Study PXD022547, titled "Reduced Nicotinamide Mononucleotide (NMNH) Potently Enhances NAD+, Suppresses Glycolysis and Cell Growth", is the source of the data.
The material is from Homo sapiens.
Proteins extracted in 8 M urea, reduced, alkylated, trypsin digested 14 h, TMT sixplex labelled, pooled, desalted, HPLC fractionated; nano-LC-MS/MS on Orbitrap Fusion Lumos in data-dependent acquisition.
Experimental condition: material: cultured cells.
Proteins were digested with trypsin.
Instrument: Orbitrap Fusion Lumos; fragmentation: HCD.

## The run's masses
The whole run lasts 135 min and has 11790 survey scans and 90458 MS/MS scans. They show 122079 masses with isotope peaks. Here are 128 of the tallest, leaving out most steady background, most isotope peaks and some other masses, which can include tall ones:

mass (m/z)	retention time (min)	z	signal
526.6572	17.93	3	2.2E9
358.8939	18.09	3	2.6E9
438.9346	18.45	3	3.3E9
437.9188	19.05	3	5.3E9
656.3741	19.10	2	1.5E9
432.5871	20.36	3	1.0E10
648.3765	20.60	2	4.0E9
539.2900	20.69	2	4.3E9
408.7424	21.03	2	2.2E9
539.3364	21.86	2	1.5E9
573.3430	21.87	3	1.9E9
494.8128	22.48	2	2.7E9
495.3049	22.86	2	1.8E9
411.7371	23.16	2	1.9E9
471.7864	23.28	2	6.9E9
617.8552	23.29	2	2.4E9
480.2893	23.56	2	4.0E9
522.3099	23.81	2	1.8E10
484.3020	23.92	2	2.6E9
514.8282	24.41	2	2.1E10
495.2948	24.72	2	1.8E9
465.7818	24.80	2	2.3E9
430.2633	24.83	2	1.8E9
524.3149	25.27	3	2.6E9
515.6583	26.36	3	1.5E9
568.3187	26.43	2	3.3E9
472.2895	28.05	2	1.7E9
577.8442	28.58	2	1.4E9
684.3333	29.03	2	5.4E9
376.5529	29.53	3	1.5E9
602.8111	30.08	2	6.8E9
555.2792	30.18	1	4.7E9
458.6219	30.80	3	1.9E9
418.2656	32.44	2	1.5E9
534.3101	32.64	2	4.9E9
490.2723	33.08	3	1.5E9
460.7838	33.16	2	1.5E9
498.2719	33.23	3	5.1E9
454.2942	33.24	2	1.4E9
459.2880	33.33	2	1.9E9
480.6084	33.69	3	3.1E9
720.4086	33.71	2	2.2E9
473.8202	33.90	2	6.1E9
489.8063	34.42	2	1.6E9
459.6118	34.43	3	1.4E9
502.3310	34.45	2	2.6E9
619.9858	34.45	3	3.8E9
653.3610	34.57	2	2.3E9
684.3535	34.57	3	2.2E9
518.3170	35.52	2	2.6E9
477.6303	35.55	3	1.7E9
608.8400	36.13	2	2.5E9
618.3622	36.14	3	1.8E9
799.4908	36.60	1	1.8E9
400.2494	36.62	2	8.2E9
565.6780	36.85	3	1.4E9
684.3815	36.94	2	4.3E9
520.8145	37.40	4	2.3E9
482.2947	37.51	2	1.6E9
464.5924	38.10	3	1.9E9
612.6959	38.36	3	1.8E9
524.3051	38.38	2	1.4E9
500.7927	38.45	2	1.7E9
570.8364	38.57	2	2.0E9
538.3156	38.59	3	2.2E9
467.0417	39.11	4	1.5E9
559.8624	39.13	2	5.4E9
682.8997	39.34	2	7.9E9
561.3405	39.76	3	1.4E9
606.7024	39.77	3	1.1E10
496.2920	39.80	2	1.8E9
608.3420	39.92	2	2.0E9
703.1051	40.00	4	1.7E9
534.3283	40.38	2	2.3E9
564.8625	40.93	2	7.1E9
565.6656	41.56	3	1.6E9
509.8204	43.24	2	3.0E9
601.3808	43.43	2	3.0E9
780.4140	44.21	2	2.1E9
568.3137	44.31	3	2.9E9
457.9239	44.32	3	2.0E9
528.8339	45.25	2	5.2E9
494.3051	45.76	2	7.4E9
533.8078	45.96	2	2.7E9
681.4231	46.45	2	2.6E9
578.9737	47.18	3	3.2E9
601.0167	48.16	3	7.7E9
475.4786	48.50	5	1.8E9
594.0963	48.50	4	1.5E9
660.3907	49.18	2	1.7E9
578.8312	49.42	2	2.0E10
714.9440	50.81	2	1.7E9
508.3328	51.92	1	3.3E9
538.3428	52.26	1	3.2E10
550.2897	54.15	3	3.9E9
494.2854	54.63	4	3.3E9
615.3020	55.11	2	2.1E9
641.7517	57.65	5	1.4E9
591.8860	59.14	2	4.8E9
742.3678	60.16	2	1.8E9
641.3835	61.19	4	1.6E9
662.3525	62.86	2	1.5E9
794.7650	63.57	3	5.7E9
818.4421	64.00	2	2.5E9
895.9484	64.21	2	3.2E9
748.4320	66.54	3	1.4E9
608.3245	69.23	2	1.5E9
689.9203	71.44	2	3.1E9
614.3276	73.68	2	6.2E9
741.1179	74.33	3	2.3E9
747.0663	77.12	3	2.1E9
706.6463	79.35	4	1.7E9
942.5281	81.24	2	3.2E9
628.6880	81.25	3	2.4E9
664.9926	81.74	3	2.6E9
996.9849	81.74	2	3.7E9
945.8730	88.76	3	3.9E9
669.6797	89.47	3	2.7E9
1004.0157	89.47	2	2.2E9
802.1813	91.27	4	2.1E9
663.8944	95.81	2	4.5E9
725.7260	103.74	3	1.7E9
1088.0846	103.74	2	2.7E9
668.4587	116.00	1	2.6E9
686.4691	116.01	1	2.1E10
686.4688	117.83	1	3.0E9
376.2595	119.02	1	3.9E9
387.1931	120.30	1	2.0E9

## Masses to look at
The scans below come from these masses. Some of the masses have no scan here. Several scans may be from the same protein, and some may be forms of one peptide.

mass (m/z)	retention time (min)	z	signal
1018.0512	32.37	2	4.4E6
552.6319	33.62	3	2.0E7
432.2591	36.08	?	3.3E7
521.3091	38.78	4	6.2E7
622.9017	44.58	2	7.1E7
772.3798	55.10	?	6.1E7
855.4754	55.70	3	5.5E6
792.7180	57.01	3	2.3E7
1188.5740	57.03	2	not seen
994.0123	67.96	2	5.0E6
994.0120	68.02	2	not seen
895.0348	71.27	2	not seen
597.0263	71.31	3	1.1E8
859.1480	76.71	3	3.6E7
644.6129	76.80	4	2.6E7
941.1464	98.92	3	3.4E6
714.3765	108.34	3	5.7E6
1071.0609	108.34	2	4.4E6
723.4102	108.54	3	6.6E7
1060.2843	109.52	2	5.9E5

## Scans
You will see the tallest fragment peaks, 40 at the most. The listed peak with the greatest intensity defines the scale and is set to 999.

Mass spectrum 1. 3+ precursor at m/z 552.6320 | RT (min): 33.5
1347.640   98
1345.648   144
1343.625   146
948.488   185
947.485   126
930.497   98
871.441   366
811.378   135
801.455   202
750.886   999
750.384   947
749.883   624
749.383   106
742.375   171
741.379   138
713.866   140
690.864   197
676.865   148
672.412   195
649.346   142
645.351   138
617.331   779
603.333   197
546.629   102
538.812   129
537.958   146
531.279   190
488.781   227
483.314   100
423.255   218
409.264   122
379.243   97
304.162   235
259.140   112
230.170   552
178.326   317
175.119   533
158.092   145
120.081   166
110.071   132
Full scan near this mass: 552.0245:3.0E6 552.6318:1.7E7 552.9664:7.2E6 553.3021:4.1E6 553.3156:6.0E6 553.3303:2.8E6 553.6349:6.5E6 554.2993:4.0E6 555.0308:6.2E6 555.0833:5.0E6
Match: [TMT6plex]-EK[TMT6plex]EMQEFTR [99%]
Fragment ions:
- 175.119: y1
- 811.378: y6
- 649.346: y8++
- 423.255: b3++
- 488.781: b4++
- 617.331: b6++
- 690.864: b7++
- 158.092: y1-NH3
- 259.140: y2-NH3
- 546.629: precursor-H2O+++
- 120.081: immonium F
- 230.170: tag ion

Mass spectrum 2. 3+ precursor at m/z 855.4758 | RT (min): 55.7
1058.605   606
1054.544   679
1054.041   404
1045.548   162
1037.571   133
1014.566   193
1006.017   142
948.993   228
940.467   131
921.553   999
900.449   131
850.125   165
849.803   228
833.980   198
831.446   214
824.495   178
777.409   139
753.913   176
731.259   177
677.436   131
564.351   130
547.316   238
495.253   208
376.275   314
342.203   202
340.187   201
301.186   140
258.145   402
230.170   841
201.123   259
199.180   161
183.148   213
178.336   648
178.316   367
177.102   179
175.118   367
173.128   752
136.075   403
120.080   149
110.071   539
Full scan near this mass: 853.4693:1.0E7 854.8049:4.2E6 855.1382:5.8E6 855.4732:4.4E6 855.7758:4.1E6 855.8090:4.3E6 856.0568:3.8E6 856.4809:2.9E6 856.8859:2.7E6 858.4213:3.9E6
Match: ILQHK[TMT6plex]DELNADHPFIYIIR [90%]
Fragment ions:
- 175.118: y1
- 564.351: y4
- 677.436: y5
- 824.495: y6
- 921.553: y7
- 1058.605: y8
- 547.316: b7++
- 753.913: b11++
- 199.180: a2
- 849.803: precursor-NH3+++
- 110.071: immonium H
- 120.080: immonium F
- 136.075: immonium Y
- 230.170: tag ion

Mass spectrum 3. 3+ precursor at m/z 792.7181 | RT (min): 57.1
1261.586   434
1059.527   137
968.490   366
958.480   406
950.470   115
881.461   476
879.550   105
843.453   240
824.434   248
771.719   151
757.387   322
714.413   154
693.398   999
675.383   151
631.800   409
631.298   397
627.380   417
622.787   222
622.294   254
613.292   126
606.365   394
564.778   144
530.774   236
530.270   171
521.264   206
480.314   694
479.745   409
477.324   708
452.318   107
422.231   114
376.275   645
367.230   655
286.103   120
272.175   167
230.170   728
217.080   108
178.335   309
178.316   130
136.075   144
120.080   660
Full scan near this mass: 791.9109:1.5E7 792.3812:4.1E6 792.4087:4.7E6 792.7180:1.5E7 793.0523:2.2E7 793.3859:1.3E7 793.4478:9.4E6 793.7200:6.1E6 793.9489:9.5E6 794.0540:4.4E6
Match: [TMT6plex]-HIFSEDTSDFSGMSETK[TMT6plex] [99%]
Fragment ions:
- 376.275: y1
- 477.324: y2
- 606.365: y3
- 693.398: y4
- 824.434: y5
- 881.461: y6
- 968.490: y7
- 367.230: b1
- 480.314: b2
- 627.380: b3
- 714.413: b4
- 843.453: b5
- 422.231: b5++
- 958.480: b6
- 479.745: b6++
- 1059.527: b7
- 530.270: b7++
- 1261.586: b9
- 631.298: b9++
- 675.383: y4-H2O
- 950.470: y7-H2O
- 521.264: b7-H2O++
- 564.778: b8-H2O++
- 622.294: b9-H2O++
- 452.318: a2
- 217.080: internal SE
- 120.080: immonium F
- 230.170: tag ion
- 631.800: b9++ iso1

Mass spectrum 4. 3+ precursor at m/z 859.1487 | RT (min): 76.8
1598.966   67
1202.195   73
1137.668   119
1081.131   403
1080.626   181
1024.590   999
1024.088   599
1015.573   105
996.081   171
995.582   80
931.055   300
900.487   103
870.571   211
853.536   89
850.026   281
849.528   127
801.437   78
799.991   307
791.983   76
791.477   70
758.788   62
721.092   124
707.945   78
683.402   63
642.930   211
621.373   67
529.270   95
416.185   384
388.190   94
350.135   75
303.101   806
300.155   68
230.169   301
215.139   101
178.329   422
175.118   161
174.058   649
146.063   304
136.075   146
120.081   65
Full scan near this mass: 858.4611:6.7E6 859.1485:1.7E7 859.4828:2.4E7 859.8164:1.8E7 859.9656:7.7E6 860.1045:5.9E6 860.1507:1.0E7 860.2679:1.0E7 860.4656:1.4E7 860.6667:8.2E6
Match: [Acetyl]-MELLGEYVGQEGK[TMT6plex]PQK[TMT6plex]LR [99%]
Fragment ions:
- 175.118: y1
- 870.571: y5
- 642.930: y7++
- 1598.966: y10
- 799.991: y10++
- 849.528: y11++
- 931.055: y12++
- 995.582: y13++
- 1024.088: y14++
- 1080.626: y15++
- 174.058: b1
- 303.101: b2
- 416.185: b3
- 529.270: b4
- 853.536: y5-NH3
- 791.477: y10-NH3++
- 1015.573: y14-NH3++
- 146.063: a1
- 388.190: a3
- 300.155: internal LGE
- 350.135: internal GEY
- 136.075: immonium Y
- 230.169: tag ion
- 791.983: y10-NH3++ iso1
- 996.081: y13++ iso1
- 1024.590: y14++ iso1
- 1081.131: y15++ iso1

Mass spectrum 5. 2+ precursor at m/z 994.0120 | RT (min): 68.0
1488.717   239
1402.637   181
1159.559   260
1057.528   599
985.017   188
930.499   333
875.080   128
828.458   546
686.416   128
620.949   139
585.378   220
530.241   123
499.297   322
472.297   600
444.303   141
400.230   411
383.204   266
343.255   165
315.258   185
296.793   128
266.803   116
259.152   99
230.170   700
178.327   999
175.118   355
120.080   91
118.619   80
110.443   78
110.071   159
Match: [TMT6plex]-LEITEDGGDSIEVPGAR [99%]
Fragment ions:
- 175.118: y1
- 400.230: y4
- 499.297: y5
- 828.458: y8
- 1057.528: y11
- 1402.637: y14
- 343.255: b1
- 472.297: b2
- 585.378: b3
- 686.416: b4
- 930.499: b6
- 1159.559: b9
- 1488.717: b12
- 383.204: y4-NH3
- 315.258: a1
- 444.303: a2
- 985.017: precursor-H2O++
- 230.170: tag ion

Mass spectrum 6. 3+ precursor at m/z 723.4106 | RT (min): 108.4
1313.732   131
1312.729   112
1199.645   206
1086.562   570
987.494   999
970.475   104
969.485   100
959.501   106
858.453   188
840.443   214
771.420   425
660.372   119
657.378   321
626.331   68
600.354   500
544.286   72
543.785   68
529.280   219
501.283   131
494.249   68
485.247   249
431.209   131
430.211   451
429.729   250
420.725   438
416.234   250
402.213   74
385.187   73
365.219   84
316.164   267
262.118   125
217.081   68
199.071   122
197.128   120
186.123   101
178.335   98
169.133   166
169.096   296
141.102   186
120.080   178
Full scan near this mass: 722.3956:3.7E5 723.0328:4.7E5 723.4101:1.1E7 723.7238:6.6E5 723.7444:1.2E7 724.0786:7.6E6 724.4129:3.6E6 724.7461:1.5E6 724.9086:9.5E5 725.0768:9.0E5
Match: none found

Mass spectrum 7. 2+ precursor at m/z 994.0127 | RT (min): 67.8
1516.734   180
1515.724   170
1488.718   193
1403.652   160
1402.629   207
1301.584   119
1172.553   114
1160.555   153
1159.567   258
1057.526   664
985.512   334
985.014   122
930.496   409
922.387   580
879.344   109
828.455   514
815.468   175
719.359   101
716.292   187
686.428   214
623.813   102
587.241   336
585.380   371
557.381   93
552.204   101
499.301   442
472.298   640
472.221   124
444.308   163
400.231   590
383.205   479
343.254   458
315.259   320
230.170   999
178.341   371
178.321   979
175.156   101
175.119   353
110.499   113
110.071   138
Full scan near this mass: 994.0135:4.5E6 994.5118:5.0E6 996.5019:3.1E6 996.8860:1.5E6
Same precursor as scan 5 and at about the same time. Recurring here: scan 5's b9, b12, y1, y4, y5, y8, y11 and y14.
Match: [TMT6plex]-LEITEDGGDSIEVPGAR [99%]
Fragment ions:
- 175.119: y1
- 400.231: y4
- 499.301: y5
- 828.455: y8
- 1057.526: y11
- 1172.553: y12
- 1301.584: y13
- 1402.629: y14
- 1515.724: y15
- 343.254: b1
- 472.298: b2
- 585.380: b3
- 686.428: b4
- 815.468: b5
- 930.496: b6
- 1159.567: b9
- 1488.718: b12
- 383.205: y4-NH3
- 315.259: a1
- 557.381: a3
- 985.014: precursor-H2O++
- 230.170: tag ion
- 1516.734: y15 iso1

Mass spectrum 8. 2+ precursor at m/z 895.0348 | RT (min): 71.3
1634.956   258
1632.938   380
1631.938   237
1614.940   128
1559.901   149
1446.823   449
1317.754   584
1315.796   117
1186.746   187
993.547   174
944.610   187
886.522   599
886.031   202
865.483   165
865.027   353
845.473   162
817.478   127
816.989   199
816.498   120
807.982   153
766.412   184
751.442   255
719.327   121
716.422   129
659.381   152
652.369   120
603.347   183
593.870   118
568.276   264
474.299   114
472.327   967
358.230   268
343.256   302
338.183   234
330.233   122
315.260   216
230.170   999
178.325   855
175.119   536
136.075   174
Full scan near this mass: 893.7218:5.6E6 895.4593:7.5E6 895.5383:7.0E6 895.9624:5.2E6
Match: [TMT6plex]-IMELEK[TMT6plex]DLALR [99%]
Fragment ions:
- 175.119: y1
- 472.327: y4
- 944.610: y6
- 1186.746: y8
- 593.870: y8++
- 1315.796: y9
- 1446.823: y10
- 343.256: b1
- 474.299: b2
- 603.347: b3
- 716.422: b4
- 845.473: b5
- 1317.754: b7
- 659.381: b7++
- 751.442: b9++
- 1614.940: b10
- 807.982: b10++
- 315.260: a1
- 817.478: a5
- 886.031: precursor-H2O++
- 886.522: precursor-NH3++
- 230.170: tag ion

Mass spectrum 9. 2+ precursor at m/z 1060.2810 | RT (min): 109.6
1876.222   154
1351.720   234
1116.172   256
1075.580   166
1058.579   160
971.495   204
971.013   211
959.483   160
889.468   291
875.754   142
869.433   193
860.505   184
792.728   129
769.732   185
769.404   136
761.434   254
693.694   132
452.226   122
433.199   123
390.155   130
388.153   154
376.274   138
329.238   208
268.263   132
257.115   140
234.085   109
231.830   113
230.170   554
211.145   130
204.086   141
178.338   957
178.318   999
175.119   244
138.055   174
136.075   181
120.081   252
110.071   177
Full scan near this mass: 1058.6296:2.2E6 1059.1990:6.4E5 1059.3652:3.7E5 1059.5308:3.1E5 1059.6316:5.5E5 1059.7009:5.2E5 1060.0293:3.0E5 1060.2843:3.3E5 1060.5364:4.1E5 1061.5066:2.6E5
Match: no reliable match

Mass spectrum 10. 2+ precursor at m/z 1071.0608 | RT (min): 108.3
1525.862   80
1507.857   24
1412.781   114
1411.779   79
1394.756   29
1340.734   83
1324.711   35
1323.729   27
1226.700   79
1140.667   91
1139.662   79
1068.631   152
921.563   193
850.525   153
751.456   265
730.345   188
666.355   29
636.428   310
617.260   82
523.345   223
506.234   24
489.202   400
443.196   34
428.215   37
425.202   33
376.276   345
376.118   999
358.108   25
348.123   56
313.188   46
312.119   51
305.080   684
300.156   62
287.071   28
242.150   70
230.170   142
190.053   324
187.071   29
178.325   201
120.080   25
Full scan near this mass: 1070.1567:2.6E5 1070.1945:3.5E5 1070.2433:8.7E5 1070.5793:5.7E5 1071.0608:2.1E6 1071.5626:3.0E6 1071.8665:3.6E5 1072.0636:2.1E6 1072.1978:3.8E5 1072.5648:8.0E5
Match: [Acetyl]-M[Oxidation]DALQLANSAFAVDLFK[TMT6plex] [99%]
Fragment ions:
- 376.276: y1
- 523.345: y2
- 636.428: y3
- 751.456: y4
- 850.525: y5
- 921.563: y6
- 1068.631: y7
- 1139.662: y8
- 1226.700: y9
- 1340.734: y10
- 1411.779: y11
- 190.053: b1
- 305.080: b2
- 376.118: b3
- 489.202: b4
- 617.260: b5
- 730.345: b6
- 1394.756: y11-NH3
- 287.071: b2-H2O
- 312.119: b3-CH4SO
- 358.108: b3-H2O
- 425.202: b4-CH4SO
- 348.123: a3
- 187.071: internal DA
- 242.150: internal LQ
- 300.156: internal DAL
- 313.188: internal ALQ
- 428.215: internal DALQ
- 120.080: immonium F
- 230.170: tag ion
- 1140.667: y8 iso1
- 1412.781: y11 iso1

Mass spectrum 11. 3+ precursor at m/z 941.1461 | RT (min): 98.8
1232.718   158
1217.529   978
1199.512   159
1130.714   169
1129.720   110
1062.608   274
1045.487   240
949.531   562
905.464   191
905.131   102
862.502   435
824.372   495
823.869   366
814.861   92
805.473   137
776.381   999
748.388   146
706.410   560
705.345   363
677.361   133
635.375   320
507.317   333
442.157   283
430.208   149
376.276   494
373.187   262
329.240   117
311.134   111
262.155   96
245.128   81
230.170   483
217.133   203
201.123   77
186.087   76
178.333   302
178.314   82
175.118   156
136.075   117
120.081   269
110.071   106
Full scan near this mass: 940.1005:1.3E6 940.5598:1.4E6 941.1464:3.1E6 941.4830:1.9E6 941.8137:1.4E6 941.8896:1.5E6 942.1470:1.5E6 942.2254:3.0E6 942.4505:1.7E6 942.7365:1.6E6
Match: [TMT6plex]-VSC[Carbamidomethyl]EAPGDGDPFQGLLSGVAQMK[TMT6plex] [99%]
Fragment ions:
- 376.276: y1
- 507.317: y2
- 635.375: y3
- 706.410: y4
- 805.473: y5
- 862.502: y6
- 949.531: y7
- 1062.608: y8
- 1232.718: y10
- 329.240: b1
- 705.345: b4
- 776.381: b5
- 1045.487: b8
- 1217.529: b10
- 1199.512: b10-H2O
- 748.388: a5
- 186.087: internal QG
- 201.123: internal LS
- 217.133: internal PF-CO
- 245.128: internal PF
- 373.187: internal PFQ
- 430.208: internal PFQG
- 442.157: internal PGDGD
- 120.081: immonium F
- 230.170: tag ion

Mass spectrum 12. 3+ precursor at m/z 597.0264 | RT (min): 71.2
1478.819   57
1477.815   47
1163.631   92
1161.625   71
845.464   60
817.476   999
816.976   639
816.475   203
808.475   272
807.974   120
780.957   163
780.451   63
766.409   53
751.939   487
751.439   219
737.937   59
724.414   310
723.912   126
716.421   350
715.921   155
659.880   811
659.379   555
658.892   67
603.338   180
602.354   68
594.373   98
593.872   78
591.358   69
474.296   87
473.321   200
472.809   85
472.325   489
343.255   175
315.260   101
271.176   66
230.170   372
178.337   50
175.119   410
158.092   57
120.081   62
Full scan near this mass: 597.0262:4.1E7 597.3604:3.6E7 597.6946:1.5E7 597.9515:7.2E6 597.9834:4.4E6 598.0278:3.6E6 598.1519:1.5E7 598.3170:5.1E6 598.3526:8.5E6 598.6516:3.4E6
The same neutral mass as scan 8, at another charge and at about the same time. Recurring here: scan 8's b4, b5, b7++, b9++, b10++, y1, y4 and y8++.
Match: [TMT6plex]-IMELEK[TMT6plex]DLALR [99%]
Fragment ions:
- 175.119: y1
- 472.325: y4
- 472.809: y6++
- 593.872: y8++
- 723.912: y10++
- 343.255: b1
- 474.296: b2
- 603.338: b3
- 716.421: b4
- 845.464: b5
- 659.379: b7++
- 715.921: b8++
- 751.439: b9++
- 807.974: b10++
- 158.092: y1-NH3
- 271.176: y2-NH3
- 315.260: a1
- 230.170: tag ion
- 594.373: y8++ iso1
- 659.880: b7++ iso1

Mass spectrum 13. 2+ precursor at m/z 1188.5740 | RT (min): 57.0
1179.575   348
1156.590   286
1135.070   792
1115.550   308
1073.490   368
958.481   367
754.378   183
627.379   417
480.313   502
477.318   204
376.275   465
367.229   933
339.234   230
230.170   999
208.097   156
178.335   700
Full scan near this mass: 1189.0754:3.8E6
The same neutral mass as scan 3, at another charge and at about the same time. Recurring here: scan 3's b1, b2, b3, b6, y1 and y2.
Match: [TMT6plex]-HIFSEDTSDFSGMSETK[TMT6plex] [90%]
Fragment ions:
- 376.275: y1
- 477.318: y2
- 1115.550: y8
- 367.229: b1
- 480.313: b2
- 627.379: b3
- 958.481: b6
- 339.234: a1
- 1179.575: precursor-H2O++
- 230.170: tag ion

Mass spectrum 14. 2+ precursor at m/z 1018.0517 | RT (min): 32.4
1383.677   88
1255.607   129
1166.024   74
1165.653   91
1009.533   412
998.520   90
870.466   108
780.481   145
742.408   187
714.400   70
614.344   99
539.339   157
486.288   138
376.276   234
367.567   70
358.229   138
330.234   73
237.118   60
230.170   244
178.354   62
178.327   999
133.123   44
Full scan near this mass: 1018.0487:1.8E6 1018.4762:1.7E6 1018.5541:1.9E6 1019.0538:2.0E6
Match: [TMT6plex]-QQQQQQQEQLYK[TMT6plex] [99%]
Fragment ions:
- 376.276: y1
- 539.339: y2
- 780.481: y4
- 1165.653: y7
- 358.229: b1
- 486.288: b2
- 614.344: b3
- 742.408: b4
- 870.466: b5
- 998.520: b6
- 1255.607: b8
- 1383.677: b9
- 330.234: a1
- 1009.533: precursor-NH3++
- 230.170: tag ion

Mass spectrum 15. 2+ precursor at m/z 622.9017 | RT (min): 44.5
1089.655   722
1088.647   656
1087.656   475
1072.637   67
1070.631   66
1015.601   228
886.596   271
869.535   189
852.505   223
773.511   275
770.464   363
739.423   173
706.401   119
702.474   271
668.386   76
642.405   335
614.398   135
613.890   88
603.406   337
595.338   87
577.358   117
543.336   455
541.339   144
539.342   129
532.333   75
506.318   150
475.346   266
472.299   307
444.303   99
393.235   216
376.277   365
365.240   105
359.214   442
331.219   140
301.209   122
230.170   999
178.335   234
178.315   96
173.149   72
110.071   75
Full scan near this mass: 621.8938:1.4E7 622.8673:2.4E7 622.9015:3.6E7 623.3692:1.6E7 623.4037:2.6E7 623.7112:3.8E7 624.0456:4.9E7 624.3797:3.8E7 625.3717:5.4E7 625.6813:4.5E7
Match: [TMT6plex]-ELAVQVK[TMT6plex] [99%]
Fragment ions:
- 376.277: y1
- 475.346: y2
- 603.406: y3
- 702.474: y4
- 773.511: y5
- 886.596: y6
- 359.214: b1
- 472.299: b2
- 543.336: b3
- 642.405: b4
- 770.464: b5
- 869.535: b6
- 852.505: b6-NH3
- 331.219: a1
- 444.303: a2
- 614.398: precursor-NH3++
- 230.170: tag ion

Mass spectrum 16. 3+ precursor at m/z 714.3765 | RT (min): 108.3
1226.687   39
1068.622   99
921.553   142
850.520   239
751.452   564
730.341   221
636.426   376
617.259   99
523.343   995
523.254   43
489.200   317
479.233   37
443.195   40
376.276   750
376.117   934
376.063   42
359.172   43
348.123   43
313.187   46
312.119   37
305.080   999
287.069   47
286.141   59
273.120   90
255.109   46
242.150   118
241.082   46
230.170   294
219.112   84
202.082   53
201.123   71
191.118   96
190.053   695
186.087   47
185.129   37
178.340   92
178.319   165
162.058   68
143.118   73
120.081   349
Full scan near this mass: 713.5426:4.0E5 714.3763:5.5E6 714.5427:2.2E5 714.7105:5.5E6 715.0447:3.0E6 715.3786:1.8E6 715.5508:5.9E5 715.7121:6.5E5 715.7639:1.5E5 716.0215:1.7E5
Same neutral mass as scan 10, in a different charge state and at about the same time. Shared peaks include scan 10's y1, y2, y3, y4, y5, y6, y7 and y9.
Match: [Acetyl]-M[Oxidation]DALQLANSAFAVDLFK[TMT6plex] [99%]
Fragment ions:
- 376.276: y1
- 523.343: y2
- 636.426: y3
- 751.452: y4
- 850.520: y5
- 921.553: y6
- 1068.622: y7
- 1226.687: y9
- 190.053: b1
- 305.080: b2
- 376.117: b3
- 489.200: b4
- 617.259: b5
- 730.341: b6
- 241.082: b2-CH4SO
- 287.069: b2-H2O
- 312.119: b3-CH4SO
- 162.058: a1
- 348.123: a3
- 185.129: internal AL
- 186.087: internal AN
- 191.118: internal AF-CO
- 202.082: internal NS
- 219.112: internal AF
- 242.150: internal LQ
- 255.109: internal ANS-H2O
- 273.120: internal ANS
- 286.141: internal AVD
- 313.187: internal ALQ
- 120.081: immonium F
- 230.170: tag ion

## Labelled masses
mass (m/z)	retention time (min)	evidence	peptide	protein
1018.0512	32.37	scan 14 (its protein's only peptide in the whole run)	[TMT6plex]-QQQQQQQEQLYK[TMT6plex]	PRRC2B (rests on one peptide)
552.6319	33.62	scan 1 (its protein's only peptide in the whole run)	[TMT6plex]-EK[TMT6plex]EMQEFTR	HIRIP3 (rests on one peptide)
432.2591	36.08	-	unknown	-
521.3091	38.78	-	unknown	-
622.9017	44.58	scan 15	[TMT6plex]-ELAVQVK[TMT6plex]	DDX24
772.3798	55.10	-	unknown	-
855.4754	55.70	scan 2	ILQHK[TMT6plex]DELNADHPFIYIIR	SERPINB5
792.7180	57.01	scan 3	[TMT6plex]-HIFSEDTSDFSGMSETK[TMT6plex]	SERPINB5
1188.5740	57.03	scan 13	[TMT6plex]-HIFSEDTSDFSGMSETK[TMT6plex]	SERPINB5
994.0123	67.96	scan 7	[TMT6plex]-LEITEDGGDSIEVPGAR	SERPINB5
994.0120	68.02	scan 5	[TMT6plex]-LEITEDGGDSIEVPGAR	SERPINB5
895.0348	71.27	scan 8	[TMT6plex]-IMELEK[TMT6plex]DLALR	CLIP1
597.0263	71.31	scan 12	[TMT6plex]-IMELEK[TMT6plex]DLALR	CLIP1
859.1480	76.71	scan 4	[Acetyl]-MELLGEYVGQEGK[TMT6plex]PQK[TMT6plex]LR	GON7
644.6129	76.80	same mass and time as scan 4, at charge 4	[Acetyl]-MELLGEYVGQEGK[TMT6plex]PQK[TMT6plex]LR	GON7
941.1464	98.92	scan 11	[TMT6plex]-VSC[Carbamidomethyl]EAPGDGDPFQGLLSGVAQMK[TMT6plex]	GON7
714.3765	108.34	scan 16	[Acetyl]-M[Oxidation]DALQLANSAFAVDLFK[TMT6plex]	SERPINB5
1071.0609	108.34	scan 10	[Acetyl]-M[Oxidation]DALQLANSAFAVDLFK[TMT6plex]	SERPINB5
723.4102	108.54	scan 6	unknown	-
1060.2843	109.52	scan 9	unknown	-

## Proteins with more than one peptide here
- Scans 2, 3, 5, 7, 10, 13 and 16: 4 peptides of Serpin B5 (SERPINB5, P36952). These scans cover residues 1-17, 295-311 and 324-359 of its 375 residues.
- Scans 4 and 11: 2 peptides of EKC/KEOPS complex subunit GON7 (GON7, Q9BXV9). These scans cover residues 1-41 of its 100 residues.